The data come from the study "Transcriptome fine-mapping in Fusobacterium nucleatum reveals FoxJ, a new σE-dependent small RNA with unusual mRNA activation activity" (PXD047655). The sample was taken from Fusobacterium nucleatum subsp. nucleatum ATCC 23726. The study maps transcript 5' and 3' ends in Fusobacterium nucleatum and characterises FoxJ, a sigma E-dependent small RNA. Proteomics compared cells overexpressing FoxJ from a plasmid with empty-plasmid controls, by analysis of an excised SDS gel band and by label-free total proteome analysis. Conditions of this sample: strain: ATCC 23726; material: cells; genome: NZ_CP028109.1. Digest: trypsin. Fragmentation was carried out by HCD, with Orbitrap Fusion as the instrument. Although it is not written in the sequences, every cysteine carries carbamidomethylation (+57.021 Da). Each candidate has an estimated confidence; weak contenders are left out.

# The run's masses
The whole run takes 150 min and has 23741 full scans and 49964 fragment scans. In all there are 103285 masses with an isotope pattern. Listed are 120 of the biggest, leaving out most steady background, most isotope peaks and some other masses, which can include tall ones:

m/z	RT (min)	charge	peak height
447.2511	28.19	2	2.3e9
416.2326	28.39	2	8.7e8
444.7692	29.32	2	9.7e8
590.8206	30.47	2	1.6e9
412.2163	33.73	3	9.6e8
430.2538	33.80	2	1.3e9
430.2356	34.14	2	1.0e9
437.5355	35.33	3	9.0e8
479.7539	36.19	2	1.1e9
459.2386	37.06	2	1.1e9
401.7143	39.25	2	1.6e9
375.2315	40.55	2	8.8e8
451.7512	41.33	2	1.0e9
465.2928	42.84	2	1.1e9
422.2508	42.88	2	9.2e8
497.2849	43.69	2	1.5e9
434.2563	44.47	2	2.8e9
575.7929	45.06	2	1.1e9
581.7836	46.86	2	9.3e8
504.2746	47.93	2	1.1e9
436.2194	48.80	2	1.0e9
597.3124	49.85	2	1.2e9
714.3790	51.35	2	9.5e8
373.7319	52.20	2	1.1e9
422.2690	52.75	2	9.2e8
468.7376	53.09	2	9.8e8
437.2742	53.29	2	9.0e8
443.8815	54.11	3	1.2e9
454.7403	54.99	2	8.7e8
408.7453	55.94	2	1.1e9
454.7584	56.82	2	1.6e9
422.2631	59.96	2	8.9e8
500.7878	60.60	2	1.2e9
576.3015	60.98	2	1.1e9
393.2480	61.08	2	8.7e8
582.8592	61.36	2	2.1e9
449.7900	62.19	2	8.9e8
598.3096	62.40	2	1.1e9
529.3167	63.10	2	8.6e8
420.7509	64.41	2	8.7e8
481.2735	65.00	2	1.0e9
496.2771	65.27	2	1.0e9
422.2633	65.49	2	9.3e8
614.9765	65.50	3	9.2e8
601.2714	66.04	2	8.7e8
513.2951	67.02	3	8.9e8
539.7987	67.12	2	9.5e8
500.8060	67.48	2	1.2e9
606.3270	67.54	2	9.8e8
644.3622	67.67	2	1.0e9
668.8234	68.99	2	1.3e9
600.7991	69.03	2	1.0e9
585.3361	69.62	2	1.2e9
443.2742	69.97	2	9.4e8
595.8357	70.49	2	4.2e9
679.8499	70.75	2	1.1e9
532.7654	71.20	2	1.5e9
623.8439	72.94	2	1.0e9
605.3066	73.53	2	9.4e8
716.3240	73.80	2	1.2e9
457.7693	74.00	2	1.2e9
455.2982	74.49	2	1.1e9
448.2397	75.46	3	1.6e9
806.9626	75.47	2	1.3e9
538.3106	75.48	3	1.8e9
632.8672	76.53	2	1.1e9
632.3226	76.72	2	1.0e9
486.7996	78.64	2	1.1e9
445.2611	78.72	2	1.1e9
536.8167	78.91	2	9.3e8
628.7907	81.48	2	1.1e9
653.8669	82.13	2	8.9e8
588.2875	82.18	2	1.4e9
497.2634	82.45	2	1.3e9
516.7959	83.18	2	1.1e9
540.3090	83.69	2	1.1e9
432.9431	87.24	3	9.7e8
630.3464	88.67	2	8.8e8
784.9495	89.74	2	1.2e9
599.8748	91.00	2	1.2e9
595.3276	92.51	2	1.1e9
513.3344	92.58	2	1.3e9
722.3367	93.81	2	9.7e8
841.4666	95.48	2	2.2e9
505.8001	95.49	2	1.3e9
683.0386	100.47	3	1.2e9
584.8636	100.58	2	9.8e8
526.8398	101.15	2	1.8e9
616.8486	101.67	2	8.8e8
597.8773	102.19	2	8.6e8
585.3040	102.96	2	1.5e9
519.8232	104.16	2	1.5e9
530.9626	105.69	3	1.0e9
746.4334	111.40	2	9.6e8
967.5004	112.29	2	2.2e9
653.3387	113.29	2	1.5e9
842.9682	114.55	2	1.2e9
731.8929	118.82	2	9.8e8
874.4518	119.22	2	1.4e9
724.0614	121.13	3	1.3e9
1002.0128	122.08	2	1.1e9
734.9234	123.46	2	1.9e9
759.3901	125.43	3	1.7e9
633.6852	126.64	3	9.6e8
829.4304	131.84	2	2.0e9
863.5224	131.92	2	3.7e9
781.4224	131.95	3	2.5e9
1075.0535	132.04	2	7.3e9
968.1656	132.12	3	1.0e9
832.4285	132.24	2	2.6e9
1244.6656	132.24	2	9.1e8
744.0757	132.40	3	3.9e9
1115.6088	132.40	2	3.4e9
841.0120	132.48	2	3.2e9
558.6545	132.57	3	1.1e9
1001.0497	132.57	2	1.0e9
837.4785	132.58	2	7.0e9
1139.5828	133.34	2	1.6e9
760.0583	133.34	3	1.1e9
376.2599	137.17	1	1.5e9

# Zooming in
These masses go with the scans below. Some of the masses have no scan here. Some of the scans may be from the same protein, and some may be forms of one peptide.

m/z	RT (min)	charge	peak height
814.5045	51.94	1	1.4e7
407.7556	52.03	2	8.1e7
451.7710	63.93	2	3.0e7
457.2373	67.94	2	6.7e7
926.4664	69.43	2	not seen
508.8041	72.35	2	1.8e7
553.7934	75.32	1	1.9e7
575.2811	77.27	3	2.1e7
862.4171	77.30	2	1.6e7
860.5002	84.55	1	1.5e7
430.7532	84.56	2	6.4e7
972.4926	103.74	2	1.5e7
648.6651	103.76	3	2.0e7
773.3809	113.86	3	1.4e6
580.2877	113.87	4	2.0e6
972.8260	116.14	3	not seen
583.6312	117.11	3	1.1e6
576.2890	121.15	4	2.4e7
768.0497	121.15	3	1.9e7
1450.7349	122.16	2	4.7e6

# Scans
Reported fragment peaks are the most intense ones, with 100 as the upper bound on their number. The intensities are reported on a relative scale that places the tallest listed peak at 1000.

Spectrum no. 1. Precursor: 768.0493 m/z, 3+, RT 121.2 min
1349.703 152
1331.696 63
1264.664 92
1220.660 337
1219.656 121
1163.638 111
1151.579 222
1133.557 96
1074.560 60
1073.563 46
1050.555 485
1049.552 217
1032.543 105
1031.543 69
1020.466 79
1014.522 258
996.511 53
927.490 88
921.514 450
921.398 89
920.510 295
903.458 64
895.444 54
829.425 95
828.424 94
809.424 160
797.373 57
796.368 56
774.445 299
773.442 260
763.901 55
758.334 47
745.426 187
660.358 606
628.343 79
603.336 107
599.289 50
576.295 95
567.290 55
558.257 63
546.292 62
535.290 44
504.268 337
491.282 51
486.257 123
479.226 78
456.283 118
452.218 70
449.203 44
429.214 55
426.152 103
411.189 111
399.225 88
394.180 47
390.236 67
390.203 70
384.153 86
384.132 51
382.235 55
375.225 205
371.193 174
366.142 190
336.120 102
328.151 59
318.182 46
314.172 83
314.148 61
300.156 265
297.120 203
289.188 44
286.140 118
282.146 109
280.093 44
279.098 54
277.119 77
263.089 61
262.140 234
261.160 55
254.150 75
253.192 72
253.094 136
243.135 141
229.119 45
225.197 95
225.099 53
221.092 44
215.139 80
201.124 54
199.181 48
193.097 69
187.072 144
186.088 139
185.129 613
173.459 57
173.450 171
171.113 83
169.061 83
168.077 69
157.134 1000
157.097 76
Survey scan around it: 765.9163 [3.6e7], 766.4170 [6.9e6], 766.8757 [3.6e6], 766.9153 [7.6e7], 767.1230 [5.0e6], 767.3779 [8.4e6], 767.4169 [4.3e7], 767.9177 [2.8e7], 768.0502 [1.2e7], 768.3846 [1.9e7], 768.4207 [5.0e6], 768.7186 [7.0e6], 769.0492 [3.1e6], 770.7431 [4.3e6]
Candidate: QGQSLMMYVIHSVAEHTTAAK
Probability correct: 99%
Could also be: none
Peak identities: 168.077 (b2-H2O); 169.061 (b2-NH3); 186.088 (b2); 201.124 (y2-NH3); 289.188 (y3); 297.120 (b3-NH3); 314.148 (b3); 384.153 (b4-NH3); 390.236 (y4); 491.282 (y5); 567.290 (y11-H2O²⁺); 576.295 (y11²⁺); 628.343 (y6); 758.334 (b7-H2O); 763.901 (y14²⁺); 828.424 (y8); 829.425 (y15²⁺); 921.398 (b8-H2O); 927.490 (y9); 996.511 (y10-H2O); 1014.522 (y10); 1020.466 (b9-H2O); 1133.557 (b10-H2O); 1151.579 (precursor²⁺); 1264.664 (y12)

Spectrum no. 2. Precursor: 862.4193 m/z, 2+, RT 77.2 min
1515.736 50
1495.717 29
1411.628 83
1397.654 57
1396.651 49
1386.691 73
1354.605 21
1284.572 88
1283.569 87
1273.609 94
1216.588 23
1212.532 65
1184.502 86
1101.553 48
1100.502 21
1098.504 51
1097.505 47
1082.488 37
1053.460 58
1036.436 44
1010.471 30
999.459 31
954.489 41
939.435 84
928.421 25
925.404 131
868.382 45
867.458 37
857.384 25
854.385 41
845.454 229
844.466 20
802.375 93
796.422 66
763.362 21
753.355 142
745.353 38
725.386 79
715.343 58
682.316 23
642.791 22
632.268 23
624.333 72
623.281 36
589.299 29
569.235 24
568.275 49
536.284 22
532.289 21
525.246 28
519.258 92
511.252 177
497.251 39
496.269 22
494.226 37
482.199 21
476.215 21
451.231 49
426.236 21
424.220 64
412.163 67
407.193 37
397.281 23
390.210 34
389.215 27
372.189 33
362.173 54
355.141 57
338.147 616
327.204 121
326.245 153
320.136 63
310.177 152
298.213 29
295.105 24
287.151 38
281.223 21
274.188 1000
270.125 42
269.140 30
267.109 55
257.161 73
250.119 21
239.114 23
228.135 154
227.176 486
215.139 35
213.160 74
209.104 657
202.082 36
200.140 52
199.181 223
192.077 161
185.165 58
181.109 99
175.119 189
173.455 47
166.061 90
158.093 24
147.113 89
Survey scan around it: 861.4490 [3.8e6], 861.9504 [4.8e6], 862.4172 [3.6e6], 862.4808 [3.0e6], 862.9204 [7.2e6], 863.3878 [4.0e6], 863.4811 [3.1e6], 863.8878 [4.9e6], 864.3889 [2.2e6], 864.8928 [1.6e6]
Candidate: AHEIGDFSAATLSNYK
Probability correct: 99%
Could also be: none
Peak identities: 147.113 (y1); 181.109 (a2); 209.104 (b2); 310.177 (y2); 320.136 (b3-H2O); 338.147 (b3); 407.193 (y3-NH3); 424.220 (y3); 451.231 (b4); 494.226 (y4-NH3); 511.252 (y4); 623.281 (b6); 624.333 (y5); 725.386 (y6); 796.422 (y7); 857.384 (b8); 867.458 (y8); 928.421 (b9); 954.489 (y9); 999.459 (b10); 1082.488 (b11-H2O); 1100.502 (b11); 1101.553 (y10); 1216.588 (y11); 1273.609 (y12); 1386.691 (y13); 1396.651 (b14-H2O); 1397.654 (b14-H2O+i); 1515.736 (y14)
Probable co-eluting peptide: QWGGLMQGDEAYAGSR (2+, m/z 863.39): 175.119 (y1); 390.210 (y4); 753.355 (y7); 868.382 (y8); 925.404 (y9); 1053.460 (y10); 1184.502 (y11); 1354.605 (y13); 1411.628 (y14)

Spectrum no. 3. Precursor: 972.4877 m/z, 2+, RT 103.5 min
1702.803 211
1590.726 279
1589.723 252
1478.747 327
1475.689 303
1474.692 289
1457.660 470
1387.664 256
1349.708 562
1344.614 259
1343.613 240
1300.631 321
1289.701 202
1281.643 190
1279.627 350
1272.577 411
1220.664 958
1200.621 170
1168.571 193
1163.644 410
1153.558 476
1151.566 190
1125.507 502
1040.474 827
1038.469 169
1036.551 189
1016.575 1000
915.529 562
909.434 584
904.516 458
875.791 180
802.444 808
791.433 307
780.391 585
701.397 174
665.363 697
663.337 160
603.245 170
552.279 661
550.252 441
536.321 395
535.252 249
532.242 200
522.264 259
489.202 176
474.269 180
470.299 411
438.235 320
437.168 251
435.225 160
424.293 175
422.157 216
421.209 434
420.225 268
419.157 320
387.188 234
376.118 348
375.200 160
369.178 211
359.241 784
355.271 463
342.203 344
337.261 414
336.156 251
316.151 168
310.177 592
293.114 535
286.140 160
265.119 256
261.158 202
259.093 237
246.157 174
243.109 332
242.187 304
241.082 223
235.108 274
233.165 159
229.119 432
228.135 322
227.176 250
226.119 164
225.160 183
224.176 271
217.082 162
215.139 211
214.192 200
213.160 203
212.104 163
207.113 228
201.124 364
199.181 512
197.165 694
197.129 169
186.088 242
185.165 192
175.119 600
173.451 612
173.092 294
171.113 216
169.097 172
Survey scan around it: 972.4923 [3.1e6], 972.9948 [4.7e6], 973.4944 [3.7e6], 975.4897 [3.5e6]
Candidate: KLIDSSFIMEDLNQYK
Probability correct: 90%
Could also be: none
Peak identities: 214.192 (a2); 224.176 (b2-H2O); 225.160 (b2-NH3); 242.187 (b2); 310.177 (y2); 316.151 (internal IDS); 337.261 (b3-H2O); 342.203 (internal LID); 355.271 (b3); 376.118 (internal MED); 420.225 (y3-H2O); 421.209 (y3-NH3); 435.225 (internal SSFI); 437.168 (internal DSSF); 438.235 (y3); 470.299 (b4); 489.202 (internal IMED); 535.252 (y4-NH3); 552.279 (y4); 665.363 (y5); 780.391 (y6); 791.433 (b7); 904.516 (b8); 909.434 (y7); 1040.474 (y8); 1153.558 (y9); 1279.627 (b11); 1300.631 (y10); 1387.664 (y11); 1457.660 (y12-NH3); 1474.692 (y12); 1475.689 (y12+i); 1589.723 (y13); 1590.726 (y13+i); 1702.803 (y14)
Probable co-eluting peptide: LGTDVNAFSEEEDTLFR (2+, m/z 971.96): 171.113 (b2); 175.119 (y1); 387.188 (b4); 536.321 (y4); 1038.469 (y8); 1125.507 (y9); 1272.577 (y10); 1343.613 (y11)

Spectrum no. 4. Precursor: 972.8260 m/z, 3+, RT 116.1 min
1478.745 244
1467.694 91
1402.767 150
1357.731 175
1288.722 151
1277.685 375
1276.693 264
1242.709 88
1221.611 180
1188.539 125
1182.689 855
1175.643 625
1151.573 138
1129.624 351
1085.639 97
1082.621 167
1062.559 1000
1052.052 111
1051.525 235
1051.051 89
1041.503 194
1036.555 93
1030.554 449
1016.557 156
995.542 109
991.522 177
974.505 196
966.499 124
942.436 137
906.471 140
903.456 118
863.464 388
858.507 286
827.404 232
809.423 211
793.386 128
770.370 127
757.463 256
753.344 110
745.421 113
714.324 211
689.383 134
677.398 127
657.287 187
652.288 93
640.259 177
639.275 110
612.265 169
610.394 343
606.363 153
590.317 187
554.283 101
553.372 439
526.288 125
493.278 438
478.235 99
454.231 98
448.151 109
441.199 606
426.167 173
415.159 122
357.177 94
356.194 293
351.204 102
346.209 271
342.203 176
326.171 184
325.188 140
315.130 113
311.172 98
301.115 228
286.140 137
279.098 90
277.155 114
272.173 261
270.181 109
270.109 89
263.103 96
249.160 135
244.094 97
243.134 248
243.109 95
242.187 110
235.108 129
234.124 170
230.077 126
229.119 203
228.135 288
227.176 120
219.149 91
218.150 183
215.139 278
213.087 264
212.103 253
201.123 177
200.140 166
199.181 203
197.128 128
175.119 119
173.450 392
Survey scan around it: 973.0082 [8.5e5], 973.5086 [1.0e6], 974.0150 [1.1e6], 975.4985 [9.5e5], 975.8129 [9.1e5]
Candidate: AGADYVHIDVM[+15.9949]DGQFVPNLTFGPPVIK
Probability correct: 99%
Could also be: none
Peak identities: 242.187 (y2-H2O); 315.130 (b4); 553.372 (y5); 610.394 (y6); 652.288 (b12²⁺); 714.324 (b7); 757.463 (y7); 827.404 (b8); 858.507 (y8); 942.436 (b9); 1041.503 (b10); 1085.639 (y10); 1182.689 (y11); 1188.539 (b11)
Probable co-eluting peptide: IENDANIIAQGEAIFGAAK (2+, m/z 973.01): 218.150 (y2); 243.134 (b2); 346.209 (y4); 357.177 (b3); 493.278 (y5); 606.363 (y6); 657.287 (b6); 677.398 (y7); 770.370 (b7); 863.464 (y9); 991.522 (y10); 1062.559 (y11); 1175.643 (y12); 1288.722 (y13); 1402.767 (y14)

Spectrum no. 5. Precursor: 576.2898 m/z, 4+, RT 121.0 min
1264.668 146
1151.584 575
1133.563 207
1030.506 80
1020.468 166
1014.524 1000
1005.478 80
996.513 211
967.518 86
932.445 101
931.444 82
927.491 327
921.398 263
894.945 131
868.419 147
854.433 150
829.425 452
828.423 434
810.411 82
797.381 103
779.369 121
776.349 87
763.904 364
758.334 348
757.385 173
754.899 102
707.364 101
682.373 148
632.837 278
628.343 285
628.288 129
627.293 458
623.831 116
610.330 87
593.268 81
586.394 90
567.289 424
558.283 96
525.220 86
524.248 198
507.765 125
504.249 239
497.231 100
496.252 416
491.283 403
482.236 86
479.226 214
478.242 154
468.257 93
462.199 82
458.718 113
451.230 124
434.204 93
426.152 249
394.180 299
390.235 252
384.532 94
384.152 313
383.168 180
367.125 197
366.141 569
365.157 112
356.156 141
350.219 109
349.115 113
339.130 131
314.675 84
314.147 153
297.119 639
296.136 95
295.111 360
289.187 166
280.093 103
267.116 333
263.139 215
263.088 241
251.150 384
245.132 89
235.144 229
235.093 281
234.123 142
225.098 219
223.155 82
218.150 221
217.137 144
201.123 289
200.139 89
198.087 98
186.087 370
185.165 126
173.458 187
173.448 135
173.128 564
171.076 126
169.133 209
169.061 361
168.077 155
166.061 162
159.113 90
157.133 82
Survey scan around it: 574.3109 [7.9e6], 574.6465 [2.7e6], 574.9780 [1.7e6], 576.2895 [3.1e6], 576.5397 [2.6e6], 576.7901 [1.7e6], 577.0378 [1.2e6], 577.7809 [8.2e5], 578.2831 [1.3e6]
The same neutral mass as scan 1, at another charge and at about the same time. Shared peaks include scan 1's y5, y6, y8, y9, y10, y12, y14²⁺ and y15²⁺.
Candidate: QGQSLMMYVIHSVAEHTTAAK
Probability correct: 99%
Could also be: none
Peak identities: 168.077 (b2-H2O); 169.061 (b2-NH3); 186.087 (b2); 200.139 (y2-H2O); 201.123 (y2-NH3); 217.137 (internal LM-CO); 218.150 (y2); 223.155 (internal IH-CO); 225.098 (internal HS); 235.093 (internal MM-CO); 235.144 (internal YV-CO); 245.132 (internal LM); 251.150 (internal IH); 263.088 (internal MM); 263.139 (internal YV); 267.116 (internal MY-CO); 289.187 (y3); 295.111 (internal MY); 296.136 (b3-H2O); 297.119 (b3-NH3); 314.147 (b3); 314.675 (y6²⁺); 350.219 (internal VIH); 383.168 (b4-H2O); 384.152 (b4-NH3); 384.532 (y11³⁺); 390.235 (y4); 394.180 (internal MYV); 426.152 (internal MMY); 491.283 (y5); 496.252 (b5-H2O); 497.231 (b5-NH3); 507.765 (y10²⁺); 525.220 (internal MMYV); 567.289 (y11-H2O²⁺); 610.330 (y6-H2O); 623.831 (y12-H2O²⁺); 627.293 (b6-H2O); 628.343 (y6); 632.837 (y12²⁺); 682.373 (y13²⁺); 754.899 (y14-H2O²⁺); 757.385 (y7); 758.334 (b7-H2O); 763.904 (y14²⁺); 776.349 (b7); 810.411 (y8-H2O); 828.423 (y8); 829.425 (y15²⁺); 894.945 (y16²⁺); 921.398 (b8-H2O); 927.491 (y9); 996.513 (y10-H2O); 1014.524 (y10); 1020.468 (b9-H2O); 1151.584 (y11); 1264.668 (y12)

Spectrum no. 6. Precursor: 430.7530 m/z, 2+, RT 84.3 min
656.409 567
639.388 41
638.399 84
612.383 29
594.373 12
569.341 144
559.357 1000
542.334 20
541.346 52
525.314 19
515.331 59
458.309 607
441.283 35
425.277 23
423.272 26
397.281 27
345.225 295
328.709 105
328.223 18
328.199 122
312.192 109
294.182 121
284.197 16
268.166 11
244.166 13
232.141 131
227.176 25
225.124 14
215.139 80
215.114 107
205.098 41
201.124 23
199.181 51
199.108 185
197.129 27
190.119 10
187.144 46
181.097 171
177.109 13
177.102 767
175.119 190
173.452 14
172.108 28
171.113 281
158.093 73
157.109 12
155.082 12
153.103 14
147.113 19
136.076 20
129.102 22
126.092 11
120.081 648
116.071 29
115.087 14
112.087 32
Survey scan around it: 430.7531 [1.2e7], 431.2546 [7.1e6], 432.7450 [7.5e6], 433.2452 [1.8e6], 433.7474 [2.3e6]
Candidate: GFPTLLGR
Probability correct: 99%
Could also be: none
Peak identities: 112.087 (immonium R-NH3); 120.081 (immonium F); 157.109 (y1-H2O); 158.093 (y1-NH3); 171.113 (internal LG); 175.119 (y1); 177.102 (a2); 181.097 (internal PT-H2O); 187.144 (internal TL-CO); 197.129 (internal TL-H2O); 199.108 (internal PT); 199.181 (internal LL-CO); 205.098 (b2); 215.114 (y2-NH3); 215.139 (internal TL); 227.176 (internal LL); 232.141 (y2); 284.197 (internal LLG); 294.182 (internal PTL-H2O); 312.192 (internal PTL); 328.199 (y3-NH3); 328.223 (internal TLL); 328.709 (y6²⁺); 345.225 (y3); 425.277 (internal PTLL); 441.283 (y4-NH3); 458.309 (y4); 541.346 (y5-H2O); 542.334 (y5-NH3); 559.357 (y5); 638.399 (y6-H2O); 639.388 (y6-NH3); 656.409 (y6)

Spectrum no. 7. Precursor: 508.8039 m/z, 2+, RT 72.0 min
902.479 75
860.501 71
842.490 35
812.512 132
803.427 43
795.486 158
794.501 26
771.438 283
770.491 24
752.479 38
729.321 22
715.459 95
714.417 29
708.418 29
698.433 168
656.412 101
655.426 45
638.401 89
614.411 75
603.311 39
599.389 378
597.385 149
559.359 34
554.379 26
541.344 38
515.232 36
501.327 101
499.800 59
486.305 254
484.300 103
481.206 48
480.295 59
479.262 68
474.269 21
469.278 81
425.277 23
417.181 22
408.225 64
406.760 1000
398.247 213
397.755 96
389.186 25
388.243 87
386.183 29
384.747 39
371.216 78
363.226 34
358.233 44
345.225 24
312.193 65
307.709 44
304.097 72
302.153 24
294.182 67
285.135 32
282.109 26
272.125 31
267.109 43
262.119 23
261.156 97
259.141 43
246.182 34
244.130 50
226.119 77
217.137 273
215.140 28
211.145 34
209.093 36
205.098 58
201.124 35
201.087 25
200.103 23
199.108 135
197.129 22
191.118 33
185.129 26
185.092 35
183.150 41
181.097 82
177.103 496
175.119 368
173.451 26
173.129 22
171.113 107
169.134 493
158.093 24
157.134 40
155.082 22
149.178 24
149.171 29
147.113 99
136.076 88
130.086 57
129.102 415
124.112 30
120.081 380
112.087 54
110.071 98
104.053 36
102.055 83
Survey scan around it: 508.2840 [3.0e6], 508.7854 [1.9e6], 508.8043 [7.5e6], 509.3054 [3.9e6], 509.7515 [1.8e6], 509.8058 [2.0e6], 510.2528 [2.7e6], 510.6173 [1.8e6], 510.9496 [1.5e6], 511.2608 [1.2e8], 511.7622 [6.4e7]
Relative to scan 6, this peptide measures about 156.10 Da heavier. The peaks in common include scan 6's b2 and y1. Shifted by that mass: scan 6's y2 to 388.243 (y3 here), y3 to 501.327 (y4 here), y4 to 614.411 (y5 here), y5 to 715.459 (y6 here), y6 to 812.512 (y7 here).
Candidate: GFPTLLGRR
Probability correct: 99%
Could also be: none
Peak identities: 112.087 (immonium R-NH3); 120.081 (immonium F); 158.093 (y1-NH3); 171.113 (internal LG); 175.119 (y1); 177.103 (a2); 181.097 (internal PT-H2O); 197.129 (internal TL-H2O); 199.108 (internal PT); 205.098 (b2); 215.140 (internal TL); 294.182 (internal PTL-H2O); 302.153 (b3); 307.709 (y5²⁺); 312.193 (internal PTL); 358.233 (y6²⁺); 371.216 (y3-NH3); 388.243 (y3); 397.755 (y7-H2O²⁺); 398.247 (y7-NH3²⁺); 406.760 (y7²⁺); 425.277 (internal PTLL); 480.295 (y8²⁺); 484.300 (y4-NH3); 499.800 (precursor-H2O²⁺); 501.327 (y4); 597.385 (y5-NH3); 614.411 (y5); 638.401 (internal PTLLGR); 698.433 (y6-NH3); 715.459 (y6); 794.501 (y7-H2O); 795.486 (y7-NH3); 812.512 (y7); 842.490 (b8)
Probable co-eluting peptide: LMGDIPITR (2+, m/z 508.28): 417.181 (b4); 486.305 (y4); 599.389 (y5); 714.417 (y6); 771.438 (y7); 902.479 (y8)

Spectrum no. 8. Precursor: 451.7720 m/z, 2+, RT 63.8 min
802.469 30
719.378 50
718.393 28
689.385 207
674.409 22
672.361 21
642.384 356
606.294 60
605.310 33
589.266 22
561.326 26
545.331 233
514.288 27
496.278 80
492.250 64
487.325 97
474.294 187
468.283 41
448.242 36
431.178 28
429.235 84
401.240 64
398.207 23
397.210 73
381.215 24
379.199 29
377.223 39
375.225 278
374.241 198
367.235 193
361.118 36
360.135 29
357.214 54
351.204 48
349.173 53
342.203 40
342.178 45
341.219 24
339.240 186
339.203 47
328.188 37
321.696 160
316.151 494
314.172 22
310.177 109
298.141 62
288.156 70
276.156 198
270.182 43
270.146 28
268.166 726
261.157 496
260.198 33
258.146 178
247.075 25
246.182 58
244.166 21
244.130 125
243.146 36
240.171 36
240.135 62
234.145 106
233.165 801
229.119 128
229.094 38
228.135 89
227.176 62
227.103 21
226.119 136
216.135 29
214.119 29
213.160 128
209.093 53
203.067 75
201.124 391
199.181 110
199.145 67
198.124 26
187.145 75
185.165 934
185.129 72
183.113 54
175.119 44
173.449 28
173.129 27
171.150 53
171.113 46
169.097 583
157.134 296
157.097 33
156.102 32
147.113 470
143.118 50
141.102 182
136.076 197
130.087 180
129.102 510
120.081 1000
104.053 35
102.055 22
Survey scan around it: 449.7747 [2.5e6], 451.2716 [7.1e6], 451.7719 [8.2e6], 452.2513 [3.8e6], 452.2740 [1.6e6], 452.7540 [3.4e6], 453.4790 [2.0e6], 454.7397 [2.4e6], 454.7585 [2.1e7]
Candidate: FIPAVVEK
Probability correct: 98%
Could also be: none
Peak identities: 102.055 (immonium E); 120.081 (immonium F); 129.102 (y1-H2O); 130.087 (y1-NH3); 147.113 (y1); 233.165 (a2); 258.146 (y2-H2O); 268.166 (internal PAV); 270.182 (internal AVV); 276.156 (y2); 310.177 (internal VVE-H2O); 321.696 (y6²⁺); 328.188 (internal VVE); 357.214 (y3-H2O); 367.235 (internal PAVV); 375.225 (y3); 474.294 (y4); 496.278 (internal PAVVE); 545.331 (y5); 642.384 (y6)

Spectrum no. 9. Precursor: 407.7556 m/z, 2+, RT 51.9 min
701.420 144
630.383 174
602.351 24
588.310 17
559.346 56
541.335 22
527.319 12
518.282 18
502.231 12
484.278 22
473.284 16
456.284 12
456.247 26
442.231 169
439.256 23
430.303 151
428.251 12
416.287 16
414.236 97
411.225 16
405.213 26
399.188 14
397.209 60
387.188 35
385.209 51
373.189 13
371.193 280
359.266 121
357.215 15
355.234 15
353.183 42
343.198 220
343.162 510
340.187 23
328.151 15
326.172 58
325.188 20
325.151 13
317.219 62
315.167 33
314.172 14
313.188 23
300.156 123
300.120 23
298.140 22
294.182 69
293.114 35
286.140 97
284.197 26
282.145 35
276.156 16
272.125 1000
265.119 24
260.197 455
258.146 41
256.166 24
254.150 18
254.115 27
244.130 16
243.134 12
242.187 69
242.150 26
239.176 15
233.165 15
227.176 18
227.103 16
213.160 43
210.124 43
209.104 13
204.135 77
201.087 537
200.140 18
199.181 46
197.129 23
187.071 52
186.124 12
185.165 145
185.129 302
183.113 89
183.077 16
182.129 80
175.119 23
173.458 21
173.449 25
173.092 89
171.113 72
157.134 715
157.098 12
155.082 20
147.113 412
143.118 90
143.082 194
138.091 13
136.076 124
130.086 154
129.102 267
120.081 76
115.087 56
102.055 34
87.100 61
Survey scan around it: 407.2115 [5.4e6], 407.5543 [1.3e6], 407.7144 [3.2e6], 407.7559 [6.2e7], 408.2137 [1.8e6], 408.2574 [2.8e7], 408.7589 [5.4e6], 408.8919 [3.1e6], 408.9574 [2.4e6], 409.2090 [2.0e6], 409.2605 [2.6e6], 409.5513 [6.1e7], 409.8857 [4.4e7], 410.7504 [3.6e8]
Candidate: LAAEAVIK
Probability correct: 99%
Could also be: none
Peak identities: 102.055 (immonium E); 129.102 (y1-H2O); 130.086 (y1-NH3); 147.113 (y1); 157.134 (a2); 185.129 (b2); 242.187 (y2-H2O); 254.115 (internal AAE-H2O); 256.166 (b3); 260.197 (y2); 272.125 (internal AAE); 282.145 (internal EAV-H2O); 284.197 (internal AVI); 300.156 (internal EAV); 343.162 (internal AAEA); 357.215 (a4); 359.266 (y3); 371.193 (internal AEAV); 385.209 (b4); 428.251 (a5); 430.303 (y4); 456.247 (b5); 541.335 (y5-H2O); 559.346 (y5); 630.383 (y6); 701.420 (y7)

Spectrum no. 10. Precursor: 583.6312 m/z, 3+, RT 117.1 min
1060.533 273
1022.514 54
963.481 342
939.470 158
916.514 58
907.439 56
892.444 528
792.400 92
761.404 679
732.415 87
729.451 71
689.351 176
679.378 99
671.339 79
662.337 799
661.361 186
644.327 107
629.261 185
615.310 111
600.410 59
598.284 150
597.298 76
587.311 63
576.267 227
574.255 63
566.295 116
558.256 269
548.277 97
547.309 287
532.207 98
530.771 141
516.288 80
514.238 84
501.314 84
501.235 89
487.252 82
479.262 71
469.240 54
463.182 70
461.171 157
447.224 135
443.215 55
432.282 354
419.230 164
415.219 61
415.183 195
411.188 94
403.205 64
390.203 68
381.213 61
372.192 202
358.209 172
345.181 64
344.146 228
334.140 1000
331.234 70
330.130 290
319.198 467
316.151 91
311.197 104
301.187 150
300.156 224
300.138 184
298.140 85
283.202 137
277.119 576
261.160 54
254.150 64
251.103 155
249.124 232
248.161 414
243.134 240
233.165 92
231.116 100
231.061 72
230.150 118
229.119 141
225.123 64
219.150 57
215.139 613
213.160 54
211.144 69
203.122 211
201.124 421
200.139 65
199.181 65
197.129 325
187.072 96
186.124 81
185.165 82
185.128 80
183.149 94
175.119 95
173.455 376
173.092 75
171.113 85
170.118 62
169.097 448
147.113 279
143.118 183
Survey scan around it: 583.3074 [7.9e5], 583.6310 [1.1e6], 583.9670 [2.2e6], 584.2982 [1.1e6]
Candidate: EIFEGLPAMVDDIATK
Probability correct: 99%
Could also be: none
Peak identities: 143.118 (internal GL-CO); 147.113 (y1); 169.097 (internal PA); 171.113 (internal GL); 173.092 (internal AT); 183.149 (internal LP-CO); 185.128 (internal IA); 187.072 (internal EG); 201.124 (internal DI-CO); 203.122 (internal MV-CO); 211.144 (internal LP); 215.139 (a2); 225.123 (b2-H2O); 229.119 (internal DI); 230.150 (y2-H2O); 231.061 (internal DD); 231.116 (internal MV); 233.165 (internal IF-CO); 243.134 (b2); 248.161 (y2); 249.124 (internal FE-CO); 261.160 (internal IF); 277.119 (internal FE); 300.138 (internal PAM); 300.156 (internal EGL); 301.187 (y3-H2O); 319.198 (y3); 330.130 (internal VDD); 334.140 (internal FEG); 344.146 (internal DDI); 372.192 (b3-H2O); 390.203 (b3); 415.183 (internal DDIA); 432.282 (y4); 443.215 (internal VDDI); 447.224 (internal IFEG); 461.171 (internal MVDD); 501.235 (b4-H2O); 530.771 (y10²⁺); 547.309 (y5); 558.256 (b5-H2O); 576.267 (b5); 587.311 (y11²⁺); 629.261 (internal PAMVDD); 644.327 (y6-H2O); 661.361 (a6); 662.337 (y6); 671.339 (b6-H2O); 689.351 (b6); 761.404 (y7); 892.444 (y8); 963.481 (y9); 1060.533 (y10)

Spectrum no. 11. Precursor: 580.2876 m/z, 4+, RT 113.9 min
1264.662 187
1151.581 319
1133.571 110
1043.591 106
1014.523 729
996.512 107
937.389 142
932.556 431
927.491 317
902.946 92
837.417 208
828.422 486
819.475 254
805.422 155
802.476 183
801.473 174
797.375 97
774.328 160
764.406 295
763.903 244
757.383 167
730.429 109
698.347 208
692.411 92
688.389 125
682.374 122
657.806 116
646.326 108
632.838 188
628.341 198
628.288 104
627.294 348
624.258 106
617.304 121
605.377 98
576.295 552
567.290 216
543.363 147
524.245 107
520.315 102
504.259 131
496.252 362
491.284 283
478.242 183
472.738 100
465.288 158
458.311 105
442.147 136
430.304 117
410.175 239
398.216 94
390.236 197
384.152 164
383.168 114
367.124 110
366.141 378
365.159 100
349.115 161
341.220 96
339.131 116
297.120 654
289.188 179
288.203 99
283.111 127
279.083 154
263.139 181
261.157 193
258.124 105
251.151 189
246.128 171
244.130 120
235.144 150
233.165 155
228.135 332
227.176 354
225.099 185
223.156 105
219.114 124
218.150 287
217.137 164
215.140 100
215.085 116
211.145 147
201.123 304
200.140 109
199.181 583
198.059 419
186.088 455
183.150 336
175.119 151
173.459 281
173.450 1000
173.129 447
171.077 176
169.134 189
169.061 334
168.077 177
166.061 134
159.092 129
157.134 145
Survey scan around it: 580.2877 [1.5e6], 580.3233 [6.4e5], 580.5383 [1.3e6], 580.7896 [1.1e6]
Against scan 5, this peptide measures about 15.99 Da heavier. The peaks in common include that scan's y8, y9, y10, y11, y12, y12²⁺, y13²⁺ and y14²⁺. Moved by the same mass, divided by the ion's charge: that scan's y15²⁺ to 837.417, y16²⁺ to 902.946.
Candidate: QGQSLMM[+15.9949]YVIHSVAEHTTAAK
Probability correct: 98%
Could also be: none
Peak identities: 168.077 (b2-H2O); 169.061 (b2-NH3); 186.088 (b2); 200.140 (y2-H2O); 201.123 (y2-NH3); 218.150 (y2); 223.156 (internal IH-CO); 225.099 (internal HS); 235.144 (internal YV-CO); 244.130 (internal TAA); 251.151 (internal IH); 263.139 (internal YV); 279.083 (internal MM[+15.9949]); 289.188 (y3); 297.120 (b3-NH3); 383.168 (b4-H2O); 384.152 (b4-NH3); 390.236 (y4); 410.175 (internal M[+15.9949]YV); 442.147 (internal MM[+15.9949]Y); 491.284 (y5); 496.252 (b5-H2O); 567.290 (y11-H2O²⁺); 576.295 (y11²⁺); 627.294 (b6-H2O); 628.341 (y6); 632.838 (y12²⁺); 682.374 (y13²⁺); 757.383 (y7); 763.903 (y14²⁺); 764.406 (y14²⁺+i); 774.328 (b7-H2O); 805.422 (y15-CH4SO²⁺); 828.422 (y8); 837.417 (y15²⁺); 902.946 (y16²⁺); 927.491 (y9); 937.389 (b8-H2O); 996.512 (y10-H2O); 1014.523 (y10); 1133.571 (y11-H2O); 1151.581 (y11); 1264.662 (y12)

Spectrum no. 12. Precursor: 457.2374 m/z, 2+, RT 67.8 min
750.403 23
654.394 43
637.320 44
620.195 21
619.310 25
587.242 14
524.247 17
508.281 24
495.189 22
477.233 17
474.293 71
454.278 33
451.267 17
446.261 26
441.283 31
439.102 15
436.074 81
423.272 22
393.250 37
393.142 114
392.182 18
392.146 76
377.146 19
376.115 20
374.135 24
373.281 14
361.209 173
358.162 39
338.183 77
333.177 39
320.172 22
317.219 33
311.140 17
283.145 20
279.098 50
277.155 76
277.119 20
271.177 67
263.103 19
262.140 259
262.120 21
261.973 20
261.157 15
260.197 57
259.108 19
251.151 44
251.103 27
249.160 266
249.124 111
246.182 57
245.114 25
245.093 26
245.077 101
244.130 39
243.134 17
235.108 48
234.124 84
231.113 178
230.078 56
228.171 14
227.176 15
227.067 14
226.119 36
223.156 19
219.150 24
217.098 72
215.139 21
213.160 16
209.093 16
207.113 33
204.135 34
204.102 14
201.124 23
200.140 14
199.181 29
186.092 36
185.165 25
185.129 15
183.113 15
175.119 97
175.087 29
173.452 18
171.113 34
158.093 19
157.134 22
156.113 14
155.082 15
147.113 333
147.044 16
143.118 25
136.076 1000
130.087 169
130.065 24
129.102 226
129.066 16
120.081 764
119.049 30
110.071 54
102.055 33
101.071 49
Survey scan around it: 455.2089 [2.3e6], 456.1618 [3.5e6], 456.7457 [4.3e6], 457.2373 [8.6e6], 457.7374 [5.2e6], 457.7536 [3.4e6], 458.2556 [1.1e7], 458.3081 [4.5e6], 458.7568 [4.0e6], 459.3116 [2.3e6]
Candidate: YIEDFVK
Probability correct: 99%
Could also be: none
Peak identities: 102.055 (immonium E); 120.081 (immonium F); 129.102 (y1-H2O); 130.087 (y1-NH3); 136.076 (immonium Y); 147.113 (y1); 215.139 (internal IE-CO); 227.067 (internal ED-H2O); 228.171 (y2-H2O); 235.108 (internal DF-CO); 243.134 (internal IE); 245.077 (internal ED); 246.182 (y2); 249.160 (a2); 263.103 (internal DF); 277.155 (b2); 358.162 (internal IED); 374.135 (internal EDF-H2O); 392.146 (internal EDF); 393.250 (y3); 508.281 (y4); 619.310 (y5-H2O); 637.320 (y5); 750.403 (y6)

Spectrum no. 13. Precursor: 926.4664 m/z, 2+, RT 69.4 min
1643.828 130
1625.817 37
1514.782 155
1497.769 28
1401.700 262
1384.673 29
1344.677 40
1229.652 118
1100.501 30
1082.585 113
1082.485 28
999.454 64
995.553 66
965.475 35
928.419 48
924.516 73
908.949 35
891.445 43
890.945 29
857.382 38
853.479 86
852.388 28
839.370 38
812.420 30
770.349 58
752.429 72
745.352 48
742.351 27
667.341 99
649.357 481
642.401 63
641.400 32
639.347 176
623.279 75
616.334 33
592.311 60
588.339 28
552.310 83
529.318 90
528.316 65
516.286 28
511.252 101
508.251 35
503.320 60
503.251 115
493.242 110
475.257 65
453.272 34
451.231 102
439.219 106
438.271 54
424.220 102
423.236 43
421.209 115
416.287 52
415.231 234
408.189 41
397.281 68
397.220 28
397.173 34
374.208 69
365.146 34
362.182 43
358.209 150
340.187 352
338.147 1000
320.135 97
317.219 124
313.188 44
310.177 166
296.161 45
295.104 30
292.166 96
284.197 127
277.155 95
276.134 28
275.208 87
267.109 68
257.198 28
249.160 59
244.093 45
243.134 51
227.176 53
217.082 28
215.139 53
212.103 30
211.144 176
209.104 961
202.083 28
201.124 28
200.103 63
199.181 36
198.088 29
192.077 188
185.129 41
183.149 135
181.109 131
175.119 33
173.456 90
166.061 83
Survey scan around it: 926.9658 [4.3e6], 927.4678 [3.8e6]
Compared with scan 2, this peptide measures about 128.09 Da heavier. Recurring here: that scan's b2, b3, b4, b6, b8, b9, b10 and b11. Moved by the same mass: scan 2's y1 to 275.208 (y2 here), y2 to 438.271 (y3 here), y3 to 552.310 (y4 here), y4 to 639.347 (y5 here), y5 to 752.429 (y6 here).
Candidate: AHEIGDFSAATLSNYKK
Probability correct: 99%
Could also be: none
Peak identities: 181.109 (a2); 201.124 (internal LS); 202.083 (internal SN); 209.104 (b2); 215.139 (internal TL); 243.134 (internal EI); 257.198 (y2-H2O); 267.109 (internal HE); 275.208 (y2); 292.166 (internal YK); 320.135 (b3-H2O); 338.147 (b3); 365.146 (internal SNY); 423.236 (a4); 438.271 (y3); 451.231 (b4); 493.242 (internal SNYK); 508.251 (b5); 552.310 (y4); 623.279 (b6); 639.347 (y5); 742.351 (a7); 752.429 (y6); 770.349 (b7); 839.370 (b8-H2O); 853.479 (y7); 857.382 (b8); 890.945 (y16²⁺); 891.445 (y16²⁺+i); 924.516 (y8); 928.419 (b9); 995.553 (y9); 999.454 (b10); 1082.485 (b11-H2O); 1082.585 (y10); 1100.501 (b11); 1229.652 (y11); 1344.677 (y12); 1384.673 (y13-NH3); 1401.700 (y13); 1497.769 (y14-NH3); 1514.782 (y14); 1625.817 (y15-H2O); 1643.828 (y15)

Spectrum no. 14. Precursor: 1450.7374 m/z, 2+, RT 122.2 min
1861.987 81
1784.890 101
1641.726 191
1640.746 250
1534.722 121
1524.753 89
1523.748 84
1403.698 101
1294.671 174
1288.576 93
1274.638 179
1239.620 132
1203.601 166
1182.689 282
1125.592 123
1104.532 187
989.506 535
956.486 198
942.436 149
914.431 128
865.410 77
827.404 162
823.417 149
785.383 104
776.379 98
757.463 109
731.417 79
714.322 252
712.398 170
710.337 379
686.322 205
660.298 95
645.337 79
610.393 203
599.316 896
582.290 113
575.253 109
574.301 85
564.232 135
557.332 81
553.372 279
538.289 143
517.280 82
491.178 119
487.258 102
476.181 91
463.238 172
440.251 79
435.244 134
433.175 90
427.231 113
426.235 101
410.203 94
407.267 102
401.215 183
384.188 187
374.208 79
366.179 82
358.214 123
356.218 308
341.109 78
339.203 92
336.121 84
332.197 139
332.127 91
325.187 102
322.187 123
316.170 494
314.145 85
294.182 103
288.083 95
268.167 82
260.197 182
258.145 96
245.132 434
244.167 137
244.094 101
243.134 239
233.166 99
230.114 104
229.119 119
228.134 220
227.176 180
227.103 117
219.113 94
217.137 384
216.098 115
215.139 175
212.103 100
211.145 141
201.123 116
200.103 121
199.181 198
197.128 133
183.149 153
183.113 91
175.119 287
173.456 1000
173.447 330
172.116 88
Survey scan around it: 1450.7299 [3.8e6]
Compared with scan 4, this peptide measures about 16.00 Da lighter. The peaks in common include that scan's b7, b8, b9, y5, y6, y7 and y11.
Candidate: AGADYVHIDVMDGQFVPNLTFGPPVIK
Probability correct: 90%
Could also be: none
Peak identities: 200.103 (b3); 260.197 (y2); 553.372 (y5); 610.393 (y6); 686.322 (a7); 714.322 (b7); 757.463 (y7); 827.404 (b8); 942.436 (b9); 1182.689 (y11)

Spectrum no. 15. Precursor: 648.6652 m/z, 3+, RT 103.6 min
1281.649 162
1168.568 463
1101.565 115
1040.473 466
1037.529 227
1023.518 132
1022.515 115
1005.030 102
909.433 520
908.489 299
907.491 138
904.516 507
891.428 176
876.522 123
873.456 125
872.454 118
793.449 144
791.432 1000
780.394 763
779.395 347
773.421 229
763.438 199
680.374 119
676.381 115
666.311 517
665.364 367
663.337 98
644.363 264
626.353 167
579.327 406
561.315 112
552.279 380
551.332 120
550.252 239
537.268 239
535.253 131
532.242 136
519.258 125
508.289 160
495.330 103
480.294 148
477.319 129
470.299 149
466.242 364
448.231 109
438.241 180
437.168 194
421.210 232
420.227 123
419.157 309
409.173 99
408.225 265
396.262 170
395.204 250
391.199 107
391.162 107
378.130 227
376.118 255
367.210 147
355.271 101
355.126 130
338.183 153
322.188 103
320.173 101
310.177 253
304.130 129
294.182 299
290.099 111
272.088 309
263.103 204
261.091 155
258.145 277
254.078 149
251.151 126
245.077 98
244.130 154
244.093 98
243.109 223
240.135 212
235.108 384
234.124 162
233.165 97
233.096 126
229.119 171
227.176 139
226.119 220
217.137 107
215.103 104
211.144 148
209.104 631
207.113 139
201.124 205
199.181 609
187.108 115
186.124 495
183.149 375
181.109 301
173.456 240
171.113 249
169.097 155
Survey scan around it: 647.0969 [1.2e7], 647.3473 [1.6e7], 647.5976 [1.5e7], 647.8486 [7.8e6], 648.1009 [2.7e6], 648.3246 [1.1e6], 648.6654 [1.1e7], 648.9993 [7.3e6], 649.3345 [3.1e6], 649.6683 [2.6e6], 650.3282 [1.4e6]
The same neutral mass as scan 3, in a different charge state and at about the same time. Shared peaks include that scan's b8, y2, y3, y4, y5, y6, y7 and y8.
Candidate: KLIDSSFIMEDLNQYK
Probability correct: 99%
Could also be: none
Peak identities: 272.088 (internal DSS-H2O); 290.099 (internal DSS); 310.177 (y2); 355.271 (b3); 376.118 (internal MED); 420.227 (y3-H2O); 421.210 (y3-NH3); 437.168 (internal DSSF); 438.241 (y3); 470.299 (b4); 519.258 (internal LNQY); 535.253 (y4-NH3); 552.279 (y4); 626.353 (b6-H2O); 644.363 (b6); 665.364 (y5); 763.438 (a7); 773.421 (b7-H2O); 780.394 (y6); 791.432 (b7); 876.522 (a8); 891.428 (y7-H2O); 904.516 (b8); 909.433 (y7); 1040.473 (y8)
Probable co-eluting peptide: LGSIHAPIGKVDFDLDKIEENFK (4+, m/z 647.10): 171.113 (b2); 258.145 (b3); 294.182 (y2); 408.225 (y3); 508.289 (b5); 537.268 (y4); 579.327 (b6); 666.311 (y5); 676.381 (b7); 779.395 (y6); 907.491 (y7); 1022.515 (y8)

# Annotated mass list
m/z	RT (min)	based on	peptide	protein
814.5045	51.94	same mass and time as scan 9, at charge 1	LAAEAVIK	fixC
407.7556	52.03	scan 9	LAAEAVIK	fixC
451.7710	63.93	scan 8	FIPAVVEK	rpe
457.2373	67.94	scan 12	YIEDFVK	rpe
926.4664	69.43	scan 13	AHEIGDFSAATLSNYKK	fixC
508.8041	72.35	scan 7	GFPTLLGRR	fixC
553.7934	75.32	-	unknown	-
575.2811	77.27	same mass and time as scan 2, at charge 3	AHEIGDFSAATLSNYK	fixC
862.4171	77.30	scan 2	AHEIGDFSAATLSNYK	fixC
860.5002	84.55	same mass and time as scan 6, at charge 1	GFPTLLGR	fixC
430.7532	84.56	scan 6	GFPTLLGR	fixC
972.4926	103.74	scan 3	KLIDSSFIMEDLNQYK	fixC
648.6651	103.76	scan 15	KLIDSSFIMEDLNQYK	fixC
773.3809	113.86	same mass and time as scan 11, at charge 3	QGQSLMM[+15.9949]YVIHSVAEHTTAAK	fixC
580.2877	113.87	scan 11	QGQSLMM[+15.9949]YVIHSVAEHTTAAK	fixC
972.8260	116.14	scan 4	AGADYVHIDVM[+15.9949]DGQFVPNLTFGPPVIK	rpe
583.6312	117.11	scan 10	EIFEGLPAMVDDIATK	fixC
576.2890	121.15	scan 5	QGQSLMMYVIHSVAEHTTAAK	fixC
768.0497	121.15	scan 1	QGQSLMMYVIHSVAEHTTAAK	fixC
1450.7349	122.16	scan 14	AGADYVHIDVMDGQFVPNLTFGPPVIK	rpe

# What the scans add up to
- Scans 1, 2, 3, 5, 6, 7, 9, 10, 11, 13 and 15: 8 peptides of FAD dependent oxidoreductase (fixC, D5REM2). These scans cover residues 327-391 and 399-419 of its 431 residues.
- Scans 4, 8, 12 and 14: 3 peptides of Ribulose-phosphate 3-epimerase (rpe, D5RAU4). These scans cover residues 29-55, 77-83 and 150-157 of its 215 residues.